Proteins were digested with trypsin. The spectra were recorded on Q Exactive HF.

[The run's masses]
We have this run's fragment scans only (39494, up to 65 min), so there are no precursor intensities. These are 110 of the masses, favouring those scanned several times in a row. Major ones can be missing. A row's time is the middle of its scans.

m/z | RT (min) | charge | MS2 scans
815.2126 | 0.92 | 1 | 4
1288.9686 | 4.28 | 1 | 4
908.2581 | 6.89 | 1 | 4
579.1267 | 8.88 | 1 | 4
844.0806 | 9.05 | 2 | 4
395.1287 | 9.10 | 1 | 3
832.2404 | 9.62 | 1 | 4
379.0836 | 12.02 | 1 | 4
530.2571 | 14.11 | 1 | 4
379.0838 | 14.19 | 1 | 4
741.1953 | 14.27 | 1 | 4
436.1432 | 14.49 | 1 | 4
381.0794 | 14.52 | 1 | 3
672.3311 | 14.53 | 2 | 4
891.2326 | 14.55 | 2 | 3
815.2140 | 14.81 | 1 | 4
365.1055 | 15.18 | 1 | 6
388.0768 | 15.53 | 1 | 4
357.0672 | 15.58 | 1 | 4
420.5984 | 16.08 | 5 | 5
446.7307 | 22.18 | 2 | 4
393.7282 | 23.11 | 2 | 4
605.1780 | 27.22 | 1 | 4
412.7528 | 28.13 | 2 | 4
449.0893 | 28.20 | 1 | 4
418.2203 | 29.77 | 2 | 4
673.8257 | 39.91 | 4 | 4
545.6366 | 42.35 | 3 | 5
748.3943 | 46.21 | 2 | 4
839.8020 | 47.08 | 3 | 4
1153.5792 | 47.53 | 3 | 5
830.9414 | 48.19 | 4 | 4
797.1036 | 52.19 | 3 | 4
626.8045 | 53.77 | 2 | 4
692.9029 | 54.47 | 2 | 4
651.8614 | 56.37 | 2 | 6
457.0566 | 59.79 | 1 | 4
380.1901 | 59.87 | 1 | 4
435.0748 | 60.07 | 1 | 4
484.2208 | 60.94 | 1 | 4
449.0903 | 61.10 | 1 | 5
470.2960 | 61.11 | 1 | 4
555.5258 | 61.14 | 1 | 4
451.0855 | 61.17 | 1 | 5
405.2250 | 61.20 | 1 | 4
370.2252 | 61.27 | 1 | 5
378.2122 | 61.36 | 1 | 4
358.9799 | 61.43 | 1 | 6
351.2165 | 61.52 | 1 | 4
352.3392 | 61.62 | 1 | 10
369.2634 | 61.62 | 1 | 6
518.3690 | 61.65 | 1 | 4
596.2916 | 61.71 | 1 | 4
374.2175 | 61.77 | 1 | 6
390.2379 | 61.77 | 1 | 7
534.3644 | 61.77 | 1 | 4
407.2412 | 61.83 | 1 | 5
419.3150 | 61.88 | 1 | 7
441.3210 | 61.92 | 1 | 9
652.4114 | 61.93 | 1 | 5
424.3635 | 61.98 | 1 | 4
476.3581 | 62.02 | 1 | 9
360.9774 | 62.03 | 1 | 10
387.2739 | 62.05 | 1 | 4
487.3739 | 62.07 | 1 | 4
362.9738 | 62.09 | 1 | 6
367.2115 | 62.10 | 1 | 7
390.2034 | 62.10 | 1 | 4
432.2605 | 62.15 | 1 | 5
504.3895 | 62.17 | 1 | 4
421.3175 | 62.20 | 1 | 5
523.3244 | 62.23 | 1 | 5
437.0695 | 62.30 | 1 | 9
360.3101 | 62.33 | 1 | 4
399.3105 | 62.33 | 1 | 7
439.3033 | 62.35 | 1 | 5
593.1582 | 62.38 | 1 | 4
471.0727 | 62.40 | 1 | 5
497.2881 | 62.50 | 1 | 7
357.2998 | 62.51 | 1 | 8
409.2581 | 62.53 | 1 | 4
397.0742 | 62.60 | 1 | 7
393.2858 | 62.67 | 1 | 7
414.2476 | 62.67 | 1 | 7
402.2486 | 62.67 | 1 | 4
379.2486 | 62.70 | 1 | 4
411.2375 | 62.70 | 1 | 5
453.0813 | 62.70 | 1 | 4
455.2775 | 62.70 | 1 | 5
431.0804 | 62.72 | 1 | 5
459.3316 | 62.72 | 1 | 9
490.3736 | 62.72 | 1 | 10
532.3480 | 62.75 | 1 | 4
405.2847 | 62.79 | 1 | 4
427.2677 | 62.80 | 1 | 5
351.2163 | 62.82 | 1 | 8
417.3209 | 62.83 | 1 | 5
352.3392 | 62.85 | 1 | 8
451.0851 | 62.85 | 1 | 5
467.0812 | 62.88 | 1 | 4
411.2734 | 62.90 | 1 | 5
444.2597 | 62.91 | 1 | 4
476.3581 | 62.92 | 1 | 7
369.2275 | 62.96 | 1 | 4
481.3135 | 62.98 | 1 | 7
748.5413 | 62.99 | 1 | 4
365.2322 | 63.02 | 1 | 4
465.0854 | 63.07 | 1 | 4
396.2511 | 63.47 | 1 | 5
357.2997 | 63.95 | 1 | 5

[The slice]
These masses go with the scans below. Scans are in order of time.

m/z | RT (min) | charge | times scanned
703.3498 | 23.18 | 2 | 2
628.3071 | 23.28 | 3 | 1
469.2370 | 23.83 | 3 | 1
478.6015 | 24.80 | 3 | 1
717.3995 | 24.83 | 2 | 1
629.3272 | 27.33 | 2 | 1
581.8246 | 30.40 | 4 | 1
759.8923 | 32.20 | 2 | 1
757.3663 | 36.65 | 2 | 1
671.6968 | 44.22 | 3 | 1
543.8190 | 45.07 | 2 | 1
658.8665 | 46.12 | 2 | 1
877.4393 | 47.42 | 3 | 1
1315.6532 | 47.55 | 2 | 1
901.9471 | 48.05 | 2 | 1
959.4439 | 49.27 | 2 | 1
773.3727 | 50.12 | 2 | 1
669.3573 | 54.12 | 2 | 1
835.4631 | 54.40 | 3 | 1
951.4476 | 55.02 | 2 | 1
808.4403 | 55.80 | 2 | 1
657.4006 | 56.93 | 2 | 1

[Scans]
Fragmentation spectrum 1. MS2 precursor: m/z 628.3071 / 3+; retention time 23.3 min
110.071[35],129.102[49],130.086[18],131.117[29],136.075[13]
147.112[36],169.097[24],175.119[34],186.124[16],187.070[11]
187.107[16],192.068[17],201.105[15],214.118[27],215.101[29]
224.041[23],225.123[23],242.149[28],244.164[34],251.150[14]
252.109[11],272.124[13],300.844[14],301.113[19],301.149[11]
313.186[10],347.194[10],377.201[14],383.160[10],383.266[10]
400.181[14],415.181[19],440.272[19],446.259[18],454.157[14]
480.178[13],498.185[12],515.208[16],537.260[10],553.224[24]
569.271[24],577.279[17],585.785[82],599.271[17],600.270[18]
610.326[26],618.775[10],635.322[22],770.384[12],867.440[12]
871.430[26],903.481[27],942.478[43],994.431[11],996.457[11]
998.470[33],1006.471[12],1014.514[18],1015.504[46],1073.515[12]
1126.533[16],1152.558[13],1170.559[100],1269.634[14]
Interpretation: VDGENVVPMATSQDHKR (99%)
Labelled peaks:
H immonium 110.071
y1 175.119
a2 187.107
b2 215.101
b3 272.124
internal GEN 301.113
internal NVV 313.186
b4-H2O 383.160
internal GENV 400.181
y3 440.272
b5-NH3 498.185
b5 515.208
y9 2+ 537.260
y10-NH3 2+ 577.279
y10 2+ 585.785
y11 2+ 635.322
y6 770.384
y7 871.430
y8 942.478
y9 1073.515
y10-H2O 1152.558
y10 1170.559
y11 1269.634

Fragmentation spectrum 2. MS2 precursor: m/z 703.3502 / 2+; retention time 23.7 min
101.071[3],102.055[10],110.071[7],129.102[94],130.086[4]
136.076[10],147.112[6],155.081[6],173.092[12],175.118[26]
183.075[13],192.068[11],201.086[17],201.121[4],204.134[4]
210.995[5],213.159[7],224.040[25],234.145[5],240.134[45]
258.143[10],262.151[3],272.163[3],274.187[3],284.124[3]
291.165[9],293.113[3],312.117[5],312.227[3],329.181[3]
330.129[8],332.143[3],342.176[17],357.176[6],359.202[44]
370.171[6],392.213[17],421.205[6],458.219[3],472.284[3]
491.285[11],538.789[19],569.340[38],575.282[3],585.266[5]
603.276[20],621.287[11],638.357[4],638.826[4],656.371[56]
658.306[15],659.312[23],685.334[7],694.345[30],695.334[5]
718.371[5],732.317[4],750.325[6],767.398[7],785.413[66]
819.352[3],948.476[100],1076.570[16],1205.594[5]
Interpretation: EAEKYESPIPSR (99%)
Labelled peaks:
a1 102.055
Y immonium 136.076
a2 173.092
y1 175.118
b2-H2O 183.075
b2 201.086
internal EK-H2O 240.134
internal EK 258.143
y2 262.151
internal YE 293.113
b3-H2O 312.117
internal AEK 329.181
b3 330.129
y3-NH3 342.176
y3 359.202
internal EKY 421.205
b4 458.219
y4 472.284
y9 2+ 538.789
y5 569.340
b5-H2O 603.276
b5 621.287
y6-H2O 638.357
y11 2+ 638.826
y6 656.371
prec-H2O 2+ 694.345
b6-H2O 732.317
b6 750.325
y7-H2O 767.398
y7 785.413
b7-H2O 819.352
y8 948.476
y9 1076.570

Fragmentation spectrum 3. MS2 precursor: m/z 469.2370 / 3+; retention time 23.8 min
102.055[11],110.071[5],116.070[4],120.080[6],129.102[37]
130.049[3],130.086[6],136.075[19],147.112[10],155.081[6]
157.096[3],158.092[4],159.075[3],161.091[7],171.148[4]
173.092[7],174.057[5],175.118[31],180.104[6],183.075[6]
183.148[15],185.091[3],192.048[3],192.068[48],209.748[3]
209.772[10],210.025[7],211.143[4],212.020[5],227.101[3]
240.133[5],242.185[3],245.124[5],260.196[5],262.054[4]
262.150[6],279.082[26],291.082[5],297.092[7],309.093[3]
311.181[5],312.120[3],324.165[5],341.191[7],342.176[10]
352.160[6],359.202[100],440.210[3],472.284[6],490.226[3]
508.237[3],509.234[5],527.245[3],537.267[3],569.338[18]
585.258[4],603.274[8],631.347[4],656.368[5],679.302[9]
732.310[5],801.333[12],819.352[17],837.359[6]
The same neutral mass as scan 2, at another charge and at about the same time. Shared peaks include scan 2's y1, y2, y3, y4, y5 and y6.
Interpretation: EAEKYESPIPSR (99%)
Labelled peaks:
a1 102.055
Y immonium 136.075
internal SP-CO 157.096
y1-NH3 158.092
a2 173.092
y1 175.118
y3 2+ 180.104
b2-H2O 183.075
internal PI-CO 183.148
internal SP 185.091
internal PI 211.143
y2-NH3 245.124
y2 262.150
b3-H2O 312.120
y3-H2O 341.191
y3-NH3 342.176
y3 359.202
b4-H2O 440.210
y4 472.284
internal KYES 508.237
y5 569.338
b5-H2O 603.274
y6 656.368
b6-H2O 732.310
b7-H2O 819.352
b7 837.359

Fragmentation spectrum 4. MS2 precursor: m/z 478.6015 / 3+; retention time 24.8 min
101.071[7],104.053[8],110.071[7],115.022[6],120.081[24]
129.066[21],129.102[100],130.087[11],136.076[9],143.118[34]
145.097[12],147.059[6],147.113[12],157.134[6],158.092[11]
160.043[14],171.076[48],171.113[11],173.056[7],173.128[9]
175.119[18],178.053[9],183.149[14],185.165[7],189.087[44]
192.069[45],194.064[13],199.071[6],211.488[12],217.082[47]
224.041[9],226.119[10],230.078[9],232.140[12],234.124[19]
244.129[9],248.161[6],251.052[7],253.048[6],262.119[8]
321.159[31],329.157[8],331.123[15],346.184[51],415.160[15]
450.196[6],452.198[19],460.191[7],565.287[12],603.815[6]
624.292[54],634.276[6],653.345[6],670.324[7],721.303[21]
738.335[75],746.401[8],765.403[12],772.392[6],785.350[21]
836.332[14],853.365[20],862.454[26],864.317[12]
Interpretation: KVTDKPSLLMC[+71.0371]K (90%)
Labelled peaks:
M immonium 104.053
y1-H2O 129.102
y1-NH3 130.087
y1 147.113
y2 321.159
y3 452.198
y4 565.287
y10 2+ 603.815
y11 2+ 653.345
y6 765.403
y7 862.454
Probably co-isolated: TDNFMNGR/2 at m/z 477.71, with y1 175.119, b2 217.082, y2 232.140, b3 331.123, y3 346.184, y5 624.292, y6 738.335, y7 853.365

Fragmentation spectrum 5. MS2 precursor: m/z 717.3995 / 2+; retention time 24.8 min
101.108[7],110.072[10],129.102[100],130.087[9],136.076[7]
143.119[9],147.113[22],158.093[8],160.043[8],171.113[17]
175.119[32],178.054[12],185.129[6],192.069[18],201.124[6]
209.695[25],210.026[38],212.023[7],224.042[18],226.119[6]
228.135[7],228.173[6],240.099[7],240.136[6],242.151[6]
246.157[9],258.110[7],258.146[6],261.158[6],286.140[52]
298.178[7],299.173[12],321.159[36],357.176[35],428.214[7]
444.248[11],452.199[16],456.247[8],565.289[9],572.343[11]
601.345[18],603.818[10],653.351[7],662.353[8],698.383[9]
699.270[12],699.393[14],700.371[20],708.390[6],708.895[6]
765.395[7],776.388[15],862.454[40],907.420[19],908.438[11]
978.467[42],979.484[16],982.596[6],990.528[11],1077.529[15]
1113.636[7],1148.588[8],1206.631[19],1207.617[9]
The same neutral mass as scan 4, in a different charge state and at about the same time. Shared peaks include scan 4's y1, y2, y3, y4, y6, y7, y10 2+ and y11 2+.
Interpretation: KVTDKPSLLMC[+71.0371]K (90%)
Labelled peaks:
a1 101.108
y1-H2O 129.102
y1-NH3 130.087
y1 147.113
b2 228.173
internal PSL 298.178
y2 321.159
internal DKPS 428.214
b4 444.248
y3 452.199
y4 565.289
b5 572.343
y10 2+ 603.818
y11 2+ 653.351
prec-H2O 2+ 708.390
prec-NH3 2+ 708.895
y6 765.395
y7 862.454
b9 982.596
b10 1113.636
y10 1206.631

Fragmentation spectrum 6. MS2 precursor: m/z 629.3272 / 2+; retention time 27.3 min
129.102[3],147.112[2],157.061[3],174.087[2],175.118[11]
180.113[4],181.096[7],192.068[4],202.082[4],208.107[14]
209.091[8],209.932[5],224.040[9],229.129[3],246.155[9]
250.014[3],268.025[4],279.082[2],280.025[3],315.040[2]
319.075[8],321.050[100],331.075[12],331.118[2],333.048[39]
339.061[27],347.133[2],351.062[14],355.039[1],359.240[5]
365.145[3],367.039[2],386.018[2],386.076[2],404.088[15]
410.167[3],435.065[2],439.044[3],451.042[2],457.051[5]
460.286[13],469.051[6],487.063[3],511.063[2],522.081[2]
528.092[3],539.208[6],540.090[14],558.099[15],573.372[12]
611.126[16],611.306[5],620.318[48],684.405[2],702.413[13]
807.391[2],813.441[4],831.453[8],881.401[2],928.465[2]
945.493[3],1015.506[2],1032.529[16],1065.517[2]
Interpretation: QPSNEELTIAR (99%)
Labelled peaks:
y1 175.118
b2-H2O 208.107
b2-NH3 209.091
y2-NH3 229.129
y2 246.155
y3 359.240
b4-NH3 410.167
y4 460.286
b5-NH3 539.208
y5 573.372
prec-H2O 2+ 620.318
y6-H2O 684.405
y6 702.413
y7-H2O 813.441
y7 831.453
b8-H2O 881.401
y8-NH3 928.465
y8 945.493
y9-NH3 1015.506
y9 1032.529
b10-H2O 1065.517

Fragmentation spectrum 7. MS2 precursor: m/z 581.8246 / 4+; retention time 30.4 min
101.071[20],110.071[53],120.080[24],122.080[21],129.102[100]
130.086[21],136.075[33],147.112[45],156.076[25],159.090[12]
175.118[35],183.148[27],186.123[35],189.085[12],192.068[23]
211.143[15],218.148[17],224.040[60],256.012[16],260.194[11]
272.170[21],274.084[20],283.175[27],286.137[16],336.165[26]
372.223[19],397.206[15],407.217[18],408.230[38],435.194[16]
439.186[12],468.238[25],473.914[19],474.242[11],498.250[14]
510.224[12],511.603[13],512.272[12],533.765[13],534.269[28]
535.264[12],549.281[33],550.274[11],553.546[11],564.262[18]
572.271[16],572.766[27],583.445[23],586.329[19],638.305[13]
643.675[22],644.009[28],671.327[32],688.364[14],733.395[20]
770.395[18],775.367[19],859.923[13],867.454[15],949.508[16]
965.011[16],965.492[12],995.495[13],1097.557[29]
Interpretation: LPGKPLADIHGKPMVVHVMER (99%)
Labelled peaks:
H immonium 110.071
y1 175.118
a2 183.148
b2 211.143
internal PGK 283.175
y5 2+ 336.165
internal PLAD 397.206
y12 3+ 473.914
y4 534.269
y9 2+ 549.281
y17 3+ 643.675
y17 3+ 13C 644.009
y5 671.327
y6 770.395
y17 2+ 965.011
y9 1097.557

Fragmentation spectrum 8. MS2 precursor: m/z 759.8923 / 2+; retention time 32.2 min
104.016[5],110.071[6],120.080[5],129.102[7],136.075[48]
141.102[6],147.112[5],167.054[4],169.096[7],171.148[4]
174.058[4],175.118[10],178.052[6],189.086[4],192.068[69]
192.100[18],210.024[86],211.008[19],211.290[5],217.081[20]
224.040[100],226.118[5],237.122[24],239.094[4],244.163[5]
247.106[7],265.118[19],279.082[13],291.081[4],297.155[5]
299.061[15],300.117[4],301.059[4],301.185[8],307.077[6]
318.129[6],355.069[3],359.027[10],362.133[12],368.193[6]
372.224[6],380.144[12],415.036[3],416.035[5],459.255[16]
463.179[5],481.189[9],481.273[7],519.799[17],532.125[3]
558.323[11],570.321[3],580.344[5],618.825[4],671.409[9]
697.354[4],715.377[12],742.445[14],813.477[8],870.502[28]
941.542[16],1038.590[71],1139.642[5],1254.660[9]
Interpretation: YTDTPAGAALVSAGPK (99%)
Labelled peaks:
y1-H2O 129.102
Y immonium 136.075
internal PA-CO 141.102
y1 147.112
internal PA 169.096
internal TD-CO 189.086
internal TD 217.081
internal PAG 226.118
a2 237.122
y2 244.163
b2-H2O 247.106
b2 265.118
internal PAGA 297.155
internal TDT-H2O 300.117
y3 301.185
internal TDT 318.129
b3-H2O 362.133
internal PAGAA 368.193
y4 372.224
b3 380.144
y5 459.255
b4-H2O 463.179
b4 481.189
internal PAGAAL 481.273
y12 2+ 519.799
y6 558.323
y13 2+ 570.321
y14-H2O 2+ 618.825
y7 671.409
y8 742.445
y9 813.477
y10 870.502
y11 941.542
y12 1038.590
y13 1139.642
y14 1254.660

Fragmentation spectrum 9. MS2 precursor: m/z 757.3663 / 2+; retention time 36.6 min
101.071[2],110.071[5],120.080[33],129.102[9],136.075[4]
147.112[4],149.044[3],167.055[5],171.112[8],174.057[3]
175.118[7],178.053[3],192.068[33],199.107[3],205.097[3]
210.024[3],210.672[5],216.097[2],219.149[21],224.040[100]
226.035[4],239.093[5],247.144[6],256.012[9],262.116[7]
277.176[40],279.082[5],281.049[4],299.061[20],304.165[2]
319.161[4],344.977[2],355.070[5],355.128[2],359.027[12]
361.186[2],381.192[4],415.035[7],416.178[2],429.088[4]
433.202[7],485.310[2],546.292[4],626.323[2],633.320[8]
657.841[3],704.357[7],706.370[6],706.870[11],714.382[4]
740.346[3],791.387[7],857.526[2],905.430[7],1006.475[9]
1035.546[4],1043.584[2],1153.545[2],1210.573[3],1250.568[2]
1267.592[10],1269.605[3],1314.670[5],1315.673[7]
Interpretation: VFGGFTNSASLNGDK (99%)
Labelled peaks:
F immonium 120.080
y1-H2O 129.102
y1 147.112
a2 219.149
b2 247.144
internal FGG 262.116
b3 304.165
y3 319.161
b4 361.186
y4-NH3 416.178
y4 433.202
y5 546.292
y6 633.320
y7 704.357
y8 791.387
y9 905.430
y10 1006.475
y11 1153.545
y12 1210.573
y13-NH3 1250.568
y13 1267.592

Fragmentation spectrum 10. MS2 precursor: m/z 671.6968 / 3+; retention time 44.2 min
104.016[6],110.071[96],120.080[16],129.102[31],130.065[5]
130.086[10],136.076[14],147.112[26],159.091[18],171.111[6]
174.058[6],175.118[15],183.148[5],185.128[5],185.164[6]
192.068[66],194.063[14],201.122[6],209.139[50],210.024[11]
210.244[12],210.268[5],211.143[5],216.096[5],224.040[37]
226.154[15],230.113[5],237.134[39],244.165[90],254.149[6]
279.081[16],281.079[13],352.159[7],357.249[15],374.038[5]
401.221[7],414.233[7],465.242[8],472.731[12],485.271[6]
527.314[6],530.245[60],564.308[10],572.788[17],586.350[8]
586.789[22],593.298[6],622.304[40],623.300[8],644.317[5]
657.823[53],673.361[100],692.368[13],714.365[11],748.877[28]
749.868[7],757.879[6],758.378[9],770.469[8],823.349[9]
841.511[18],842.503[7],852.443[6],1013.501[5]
Interpretation: HVDLVAGHDDIAALSAALPK (99%)
Labelled peaks:
H immonium 110.071
y1-H2O 129.102
y1-NH3 130.086
y1 147.112
internal VA 171.111
internal LP-CO 183.148
internal IA 185.128
internal LS 201.122
a2 209.139
internal LP 211.143
y2-H2O 226.154
internal SAA 230.113
b2 237.134
y2 244.165
b3 352.159
y3 357.249
b4 465.242
b9 2+ 472.731
b10 2+ 530.245
b5 564.308
y6 586.350
b11 2+ 586.789
b12 2+ 622.304
b13 2+ 657.823
b7 692.368
b14 2+ 714.365
b15-H2O 2+ 748.877
b15 2+ 757.879
b15 2+ 13C 758.378
y8 770.469
y9 841.511

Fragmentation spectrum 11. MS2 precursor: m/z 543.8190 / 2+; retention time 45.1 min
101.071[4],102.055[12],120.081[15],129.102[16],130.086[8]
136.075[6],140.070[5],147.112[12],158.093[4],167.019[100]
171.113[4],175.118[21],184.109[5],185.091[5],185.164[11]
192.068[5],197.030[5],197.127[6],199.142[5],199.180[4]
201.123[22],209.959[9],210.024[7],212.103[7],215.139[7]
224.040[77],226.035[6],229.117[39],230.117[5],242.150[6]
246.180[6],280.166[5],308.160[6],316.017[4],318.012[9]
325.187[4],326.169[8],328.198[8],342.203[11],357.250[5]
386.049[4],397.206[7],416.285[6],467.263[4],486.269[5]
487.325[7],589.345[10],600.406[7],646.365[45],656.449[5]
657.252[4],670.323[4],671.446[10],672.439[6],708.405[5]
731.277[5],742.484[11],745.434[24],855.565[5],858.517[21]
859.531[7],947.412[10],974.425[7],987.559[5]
Interpretation: VELVGPFAVR (99%)
Labelled peaks:
E immonium 102.055
F immonium 120.081
y1-NH3 158.093
y1 175.118
a2 201.123
b2 229.117
y3-NH3 328.198
b3 342.203
y5 589.345
y6 646.365
y7 745.434
y8 858.517
y9 987.559
Probably co-isolated: QTLAAIAGLVK/2 at m/z 542.84, with y1 147.112, y2 246.180, y4 416.285, y5 487.325, y6 600.406, y7 671.446, y8 742.484, y9 855.565

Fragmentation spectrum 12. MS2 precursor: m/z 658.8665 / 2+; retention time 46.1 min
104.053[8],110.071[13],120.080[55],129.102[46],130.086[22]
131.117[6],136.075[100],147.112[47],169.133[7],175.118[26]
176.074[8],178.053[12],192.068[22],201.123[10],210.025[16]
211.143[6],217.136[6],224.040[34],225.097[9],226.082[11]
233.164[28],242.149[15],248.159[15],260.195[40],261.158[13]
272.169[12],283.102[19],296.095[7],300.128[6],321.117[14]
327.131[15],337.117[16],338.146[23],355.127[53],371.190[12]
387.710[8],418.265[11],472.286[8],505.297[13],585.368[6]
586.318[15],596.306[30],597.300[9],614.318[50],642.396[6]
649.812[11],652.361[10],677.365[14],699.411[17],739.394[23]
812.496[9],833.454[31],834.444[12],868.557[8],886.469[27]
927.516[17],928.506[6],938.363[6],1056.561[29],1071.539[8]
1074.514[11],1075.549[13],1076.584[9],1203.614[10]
Interpretation: IFEDINLTVPR (99%)
Labelled peaks:
F immonium 120.080
y1 175.118
a2 233.164
b2 261.158
y2 272.169
y4 472.286
y5 585.368
y6 699.411
y7 812.496
y8 927.516
y9 1056.561
y10 1203.614

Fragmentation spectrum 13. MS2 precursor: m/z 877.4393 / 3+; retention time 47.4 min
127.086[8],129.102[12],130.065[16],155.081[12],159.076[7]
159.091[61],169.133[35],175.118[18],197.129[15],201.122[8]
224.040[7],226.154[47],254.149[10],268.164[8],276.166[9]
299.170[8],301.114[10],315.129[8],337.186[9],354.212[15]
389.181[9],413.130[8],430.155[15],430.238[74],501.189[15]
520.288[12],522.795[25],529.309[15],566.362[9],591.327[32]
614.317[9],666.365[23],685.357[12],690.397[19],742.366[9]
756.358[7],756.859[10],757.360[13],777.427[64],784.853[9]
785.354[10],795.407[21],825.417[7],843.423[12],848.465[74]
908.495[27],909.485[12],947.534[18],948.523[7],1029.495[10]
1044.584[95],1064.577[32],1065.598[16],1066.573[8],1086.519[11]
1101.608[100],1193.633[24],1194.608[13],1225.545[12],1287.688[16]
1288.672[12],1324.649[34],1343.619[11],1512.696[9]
Interpretation: ADNEAPKPYQAGTWGPVASVAMITR (99%)
Labelled peaks:
internal GP-CO 127.086
internal GP 155.081
a2 159.076
W immonium 159.091
internal PV-CO 169.133
y1 175.118
internal PV 197.129
internal PK 226.154
internal GPV 254.149
internal PVA 268.164
y2 276.166
b3 301.114
internal NEA 315.129
y6-NH3 2+ 337.186
internal PYQ 389.181
b4-NH3 413.130
b4 430.155
b5 501.189
y4 520.288
y10 2+ 522.795
y5 591.327
y6 690.397
y7 777.427
b15-H2O 2+ 784.853
b15-NH3 2+ 785.354
y8 848.465
y9 947.534
y10 1044.584
y11 1101.608
b12-NH3 1225.545
y12 1287.688
b13 1343.619

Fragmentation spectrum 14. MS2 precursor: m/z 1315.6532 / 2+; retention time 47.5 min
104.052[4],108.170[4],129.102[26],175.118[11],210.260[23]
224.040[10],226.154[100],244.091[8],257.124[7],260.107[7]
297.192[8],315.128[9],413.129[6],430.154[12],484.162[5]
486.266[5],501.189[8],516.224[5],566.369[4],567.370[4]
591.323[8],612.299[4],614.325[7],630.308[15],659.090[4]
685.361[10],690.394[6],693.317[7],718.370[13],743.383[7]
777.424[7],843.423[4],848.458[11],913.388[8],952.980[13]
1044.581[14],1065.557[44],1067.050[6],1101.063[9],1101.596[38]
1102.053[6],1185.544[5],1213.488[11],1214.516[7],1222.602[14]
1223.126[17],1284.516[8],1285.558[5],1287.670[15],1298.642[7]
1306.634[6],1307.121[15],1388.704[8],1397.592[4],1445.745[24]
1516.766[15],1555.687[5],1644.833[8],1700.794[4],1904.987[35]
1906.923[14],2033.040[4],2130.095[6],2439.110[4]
The same neutral mass as scan 13, in a different charge state and at about the same time. Recurring here: scan 13's y1, y5, y6, y7, y8, y10, y11 and y12.
Interpretation: ADNEAPKPYQAGTWGPVASVAMITR (99%)
Labelled peaks:
M immonium 104.052
y1 175.118
internal PK 226.154
internal NE 244.091
internal QAG 257.124
internal APK 297.192
internal NEA 315.128
b4-NH3 413.129
b4 430.154
b5-NH3 484.162
internal PKPY 486.266
b5 501.189
y5 591.323
internal PKPYQ 614.325
internal PKPYQA 685.361
y6 690.394
y7 777.424
y8 848.458
y18 2+ 952.980
y10 1044.581
y20 2+ 1065.557
y21 2+ 1101.063
y11 1101.596
b11 1185.544
y23 2+ 1222.602
y12 1287.670
prec-H2O 2+ 1306.634
prec-NH3 2+ 1307.121
y13 1388.704
y14 1445.745
y15 1516.766
y16 1644.833
y19 2033.040
y20 2130.095
b24-NH3 2439.110

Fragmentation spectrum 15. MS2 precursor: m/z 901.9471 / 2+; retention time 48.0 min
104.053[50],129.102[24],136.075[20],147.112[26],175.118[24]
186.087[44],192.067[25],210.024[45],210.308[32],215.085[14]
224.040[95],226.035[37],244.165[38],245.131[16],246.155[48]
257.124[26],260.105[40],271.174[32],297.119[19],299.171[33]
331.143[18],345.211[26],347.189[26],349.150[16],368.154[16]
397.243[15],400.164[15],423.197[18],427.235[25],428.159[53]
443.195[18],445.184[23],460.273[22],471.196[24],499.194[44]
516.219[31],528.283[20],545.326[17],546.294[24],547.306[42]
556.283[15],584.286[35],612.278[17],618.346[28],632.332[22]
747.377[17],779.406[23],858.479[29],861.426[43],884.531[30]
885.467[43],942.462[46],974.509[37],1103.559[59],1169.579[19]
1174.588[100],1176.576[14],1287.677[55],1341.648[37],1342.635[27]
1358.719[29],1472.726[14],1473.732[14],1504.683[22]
Interpretation: AGMANALAELNEASLAEK (99%)
Labelled peaks:
M immonium 104.053
y1-H2O 129.102
y1 147.112
internal AN 186.087
internal ANA 257.124
b3 260.105
internal NAL 299.171
b4 331.143
y3 347.189
b5-NH3 428.159
b5 445.184
y4 460.273
b6-NH3 499.194
b6 516.219
y5 547.306
b7-NH3 612.278
y6 618.346
y7 747.377
y8 861.426
b10 942.462
y9 974.509
y10 1103.559
y11 1174.588
y12 1287.677
y13 1358.719

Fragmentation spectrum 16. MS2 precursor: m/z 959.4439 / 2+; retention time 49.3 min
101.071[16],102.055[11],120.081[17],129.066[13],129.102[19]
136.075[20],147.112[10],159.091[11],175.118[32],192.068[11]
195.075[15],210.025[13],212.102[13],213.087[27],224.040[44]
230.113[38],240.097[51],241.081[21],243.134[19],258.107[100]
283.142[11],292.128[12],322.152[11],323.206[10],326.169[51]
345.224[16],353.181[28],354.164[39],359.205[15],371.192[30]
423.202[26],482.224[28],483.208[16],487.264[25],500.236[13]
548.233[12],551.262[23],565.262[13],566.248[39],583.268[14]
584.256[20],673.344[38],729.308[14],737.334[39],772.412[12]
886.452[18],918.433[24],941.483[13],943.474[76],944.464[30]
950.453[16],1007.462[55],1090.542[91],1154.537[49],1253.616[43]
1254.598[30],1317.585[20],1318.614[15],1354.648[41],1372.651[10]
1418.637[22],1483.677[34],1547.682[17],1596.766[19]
Interpretation: QEIETYFGNVWQTM(+15.99)R (99%)
Labelled peaks:
a1 101.071
E immonium 102.055
F immonium 120.081
Y immonium 136.075
W immonium 159.091
y1 175.118
a2 230.113
b2-H2O 240.097
b2-NH3 241.081
internal EI 243.134
b2 258.107
y2 322.152
b3-H2O 353.181
b3-NH3 354.164
y3-CH4SO 359.205
b3 371.192
y3 423.202
b4-H2O 482.224
b4-NH3 483.208
y4-CH4SO 487.264
b4 500.236
y4 551.262
b5-H2O 583.268
b5-NH3 584.256
y5 737.334
y6-CH4SO 772.412
y7-CH4SO 886.452
y8-CH4SO 943.474
y7 950.453
y8 1007.462
y9-CH4SO 1090.542
y9 1154.537
y10 1317.585
y11-CH4SO 1354.648
y11 1418.637
y12 1547.682
y13-CH4SO 1596.766

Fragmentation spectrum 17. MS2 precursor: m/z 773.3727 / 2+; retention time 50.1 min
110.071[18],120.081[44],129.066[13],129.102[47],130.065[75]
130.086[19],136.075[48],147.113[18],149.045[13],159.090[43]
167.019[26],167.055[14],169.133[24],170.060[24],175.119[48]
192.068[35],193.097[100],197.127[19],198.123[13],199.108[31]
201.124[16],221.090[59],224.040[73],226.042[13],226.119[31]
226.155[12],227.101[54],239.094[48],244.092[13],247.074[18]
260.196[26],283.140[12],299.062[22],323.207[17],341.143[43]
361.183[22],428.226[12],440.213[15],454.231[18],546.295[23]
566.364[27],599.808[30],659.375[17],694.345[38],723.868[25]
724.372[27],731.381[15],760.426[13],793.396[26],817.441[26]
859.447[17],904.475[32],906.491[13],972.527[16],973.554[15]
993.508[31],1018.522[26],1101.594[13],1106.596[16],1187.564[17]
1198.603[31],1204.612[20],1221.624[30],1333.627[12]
Interpretation: MDTPELQQWLER (85%)
Labelled peaks:
W immonium 159.090
y1 175.119
b2 247.074
y9 2+ 599.808
y5 731.381
y6 859.447
y7 972.527
y9 1198.603

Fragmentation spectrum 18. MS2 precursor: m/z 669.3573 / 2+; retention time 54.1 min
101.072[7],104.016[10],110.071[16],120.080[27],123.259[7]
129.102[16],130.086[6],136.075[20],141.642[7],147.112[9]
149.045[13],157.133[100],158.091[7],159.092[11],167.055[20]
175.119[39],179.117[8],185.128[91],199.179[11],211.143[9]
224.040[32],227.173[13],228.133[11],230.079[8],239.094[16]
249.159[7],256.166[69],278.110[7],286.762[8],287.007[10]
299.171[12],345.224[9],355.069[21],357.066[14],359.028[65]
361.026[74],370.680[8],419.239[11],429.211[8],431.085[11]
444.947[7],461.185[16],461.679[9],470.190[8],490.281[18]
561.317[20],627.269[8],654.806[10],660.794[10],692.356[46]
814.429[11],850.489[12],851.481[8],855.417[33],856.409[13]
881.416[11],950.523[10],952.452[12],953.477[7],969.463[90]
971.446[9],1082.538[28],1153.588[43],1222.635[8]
Interpretation: AIAINYMAALMR (99%)
Labelled peaks:
Y immonium 136.075
a2 157.133
y1-NH3 158.091
y1 175.119
b2 185.128
internal IN 228.133
b3 256.166
internal AIN 299.171
y3 419.239
y4 490.281
y5 561.317
y6 692.356
y7 855.417
y8 969.463
y9 1082.538
y10 1153.588

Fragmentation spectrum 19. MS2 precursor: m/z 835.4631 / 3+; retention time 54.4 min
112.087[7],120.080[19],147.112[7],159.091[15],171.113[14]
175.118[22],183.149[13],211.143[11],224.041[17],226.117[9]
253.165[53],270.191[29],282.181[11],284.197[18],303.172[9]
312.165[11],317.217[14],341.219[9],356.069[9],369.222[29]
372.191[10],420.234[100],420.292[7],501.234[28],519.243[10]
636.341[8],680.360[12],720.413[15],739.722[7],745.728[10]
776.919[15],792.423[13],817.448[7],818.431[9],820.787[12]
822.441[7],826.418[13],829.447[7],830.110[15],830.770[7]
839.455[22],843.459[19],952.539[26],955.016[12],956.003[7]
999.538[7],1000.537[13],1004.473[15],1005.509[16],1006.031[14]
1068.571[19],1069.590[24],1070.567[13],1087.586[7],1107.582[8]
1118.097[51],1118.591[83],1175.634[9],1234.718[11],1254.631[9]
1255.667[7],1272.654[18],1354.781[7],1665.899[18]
Interpretation: LRPQTGWLPLAFGLDWQRPPR (90%)
Labelled peaks:
R-NH3 immonium 112.087
F immonium 120.080
W immonium 159.091
internal GL 171.113
y1 175.118
internal LP-CO 183.149
internal LP 211.143
internal PQ 226.117
b2-NH3 253.165
b2 270.191
internal PLA 282.181
y3 369.222
b7 2+ 420.234
y10 2+ 636.341
y19 3+ 745.728
y13 2+ 776.919
b7-NH3 822.441
prec-H2O 3+ 829.447
b7 839.455
b8 952.539
y16 2+ 955.016
b18 2+ 1068.571
y9-NH3 1107.582
y19 2+ 1118.097
y19 2+ 13C 1118.591
y10-NH3 1254.631
b15 1665.899

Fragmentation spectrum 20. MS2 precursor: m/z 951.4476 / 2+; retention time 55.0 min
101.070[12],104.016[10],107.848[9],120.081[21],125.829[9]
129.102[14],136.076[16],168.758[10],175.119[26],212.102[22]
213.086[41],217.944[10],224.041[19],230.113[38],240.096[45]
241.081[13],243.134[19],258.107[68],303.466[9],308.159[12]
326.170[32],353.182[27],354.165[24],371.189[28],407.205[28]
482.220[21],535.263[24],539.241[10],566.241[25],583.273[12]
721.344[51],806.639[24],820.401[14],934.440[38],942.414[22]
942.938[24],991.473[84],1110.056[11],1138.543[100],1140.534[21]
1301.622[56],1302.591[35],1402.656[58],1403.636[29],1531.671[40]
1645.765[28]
Relative to scan 16, the neutral mass is about 15.99 Da lighter. Recurring here: scan 16's b2, b3 and y1. Shifted by that mass: that scan's y3 to 407.205, y4 to 535.263, y5 to 721.344, y7 to 934.440, y8 to 991.473.
Interpretation: QEIETYFGNVWQTMR (99%)
Labelled peaks:
a1 101.070
F immonium 120.081
Y immonium 136.076
y1 175.119
a2 230.113
b2-H2O 240.096
b2-NH3 241.081
internal EI 243.134
b2 258.107
b3-H2O 353.182
b3-NH3 354.165
b3 371.189
y3 407.205
b4-H2O 482.220
y4 535.263
b5-H2O 583.273
y5 721.344
y6 820.401
y7 934.440
prec-NH3 2+ 942.938
y8 991.473
y9 1138.543
y10 1301.622
y11 1402.656
y12 1531.671

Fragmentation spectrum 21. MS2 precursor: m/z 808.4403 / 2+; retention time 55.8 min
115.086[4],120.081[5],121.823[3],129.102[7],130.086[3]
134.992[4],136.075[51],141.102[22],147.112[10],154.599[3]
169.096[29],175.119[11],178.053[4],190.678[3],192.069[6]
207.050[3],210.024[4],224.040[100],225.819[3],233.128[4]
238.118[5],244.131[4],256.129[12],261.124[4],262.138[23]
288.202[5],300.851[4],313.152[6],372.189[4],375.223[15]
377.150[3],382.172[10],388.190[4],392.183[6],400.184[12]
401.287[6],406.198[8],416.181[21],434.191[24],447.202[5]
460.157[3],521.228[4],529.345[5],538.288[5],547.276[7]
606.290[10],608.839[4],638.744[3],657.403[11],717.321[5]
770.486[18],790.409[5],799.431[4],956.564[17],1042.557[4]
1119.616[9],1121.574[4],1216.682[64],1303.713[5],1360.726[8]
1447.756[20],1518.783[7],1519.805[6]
Interpretation: PASGSPYWLQQILR (90%)
Labelled peaks:
Y immonium 136.075
a2 141.102
b2 169.096
y1 175.119
internal PY-CO 233.128
b3-H2O 238.118
b3 256.129
internal PY 261.124
y2 288.202
b4 313.152
a5 372.189
b5-H2O 382.172
b5 400.184
y3 401.287
internal PYW 447.202
y4 529.345
y9 2+ 608.839
y5 657.403
y6 770.486
prec-H2O 2+ 799.431
y7 956.564
y8 1119.616
y9 1216.682
y10 1303.713
y11 1360.726
y12 1447.756

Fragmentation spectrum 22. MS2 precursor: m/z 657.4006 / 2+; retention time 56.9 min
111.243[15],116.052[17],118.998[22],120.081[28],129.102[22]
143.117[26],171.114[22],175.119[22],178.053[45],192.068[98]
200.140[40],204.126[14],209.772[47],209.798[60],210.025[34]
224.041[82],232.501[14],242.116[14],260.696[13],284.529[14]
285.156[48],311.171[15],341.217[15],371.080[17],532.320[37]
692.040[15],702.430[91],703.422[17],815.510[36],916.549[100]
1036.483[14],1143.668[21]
Interpretation: AVNITLGLPFIR (99%)
Labelled peaks:
F immonium 120.081
a2 143.117
b2 171.114
y1 175.119
b3 285.156
y4 532.320
y6 702.430
y7 815.510
y8 916.549
y10 1143.668

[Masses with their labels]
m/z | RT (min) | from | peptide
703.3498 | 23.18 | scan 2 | EAEKYESPIPSR
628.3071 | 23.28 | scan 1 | VDGENVVPMATSQDHKR
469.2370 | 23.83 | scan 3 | EAEKYESPIPSR
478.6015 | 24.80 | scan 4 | KVTDKPSLLMC[+71.0371]K
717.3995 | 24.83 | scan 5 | KVTDKPSLLMC[+71.0371]K
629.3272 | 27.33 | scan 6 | QPSNEELTIAR
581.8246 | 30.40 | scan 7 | LPGKPLADIHGKPMVVHVMER
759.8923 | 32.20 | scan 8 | YTDTPAGAALVSAGPK
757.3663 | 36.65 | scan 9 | VFGGFTNSASLNGDK
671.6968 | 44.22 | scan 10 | HVDLVAGHDDIAALSAALPK
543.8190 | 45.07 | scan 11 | VELVGPFAVR
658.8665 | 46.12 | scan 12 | IFEDINLTVPR
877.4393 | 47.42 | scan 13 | ADNEAPKPYQAGTWGPVASVAMITR
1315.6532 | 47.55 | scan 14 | ADNEAPKPYQAGTWGPVASVAMITR
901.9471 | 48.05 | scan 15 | AGMANALAELNEASLAEK
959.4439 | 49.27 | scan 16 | QEIETYFGNVWQTM(+15.99)R
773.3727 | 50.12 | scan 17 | MDTPELQQWLER
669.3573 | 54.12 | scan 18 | AIAINYMAALMR
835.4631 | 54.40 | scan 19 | LRPQTGWLPLAFGLDWQRPPR
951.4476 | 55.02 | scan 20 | QEIETYFGNVWQTMR
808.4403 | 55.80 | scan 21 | PASGSPYWLQQILR
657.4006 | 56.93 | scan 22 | AVNITLGLPFIR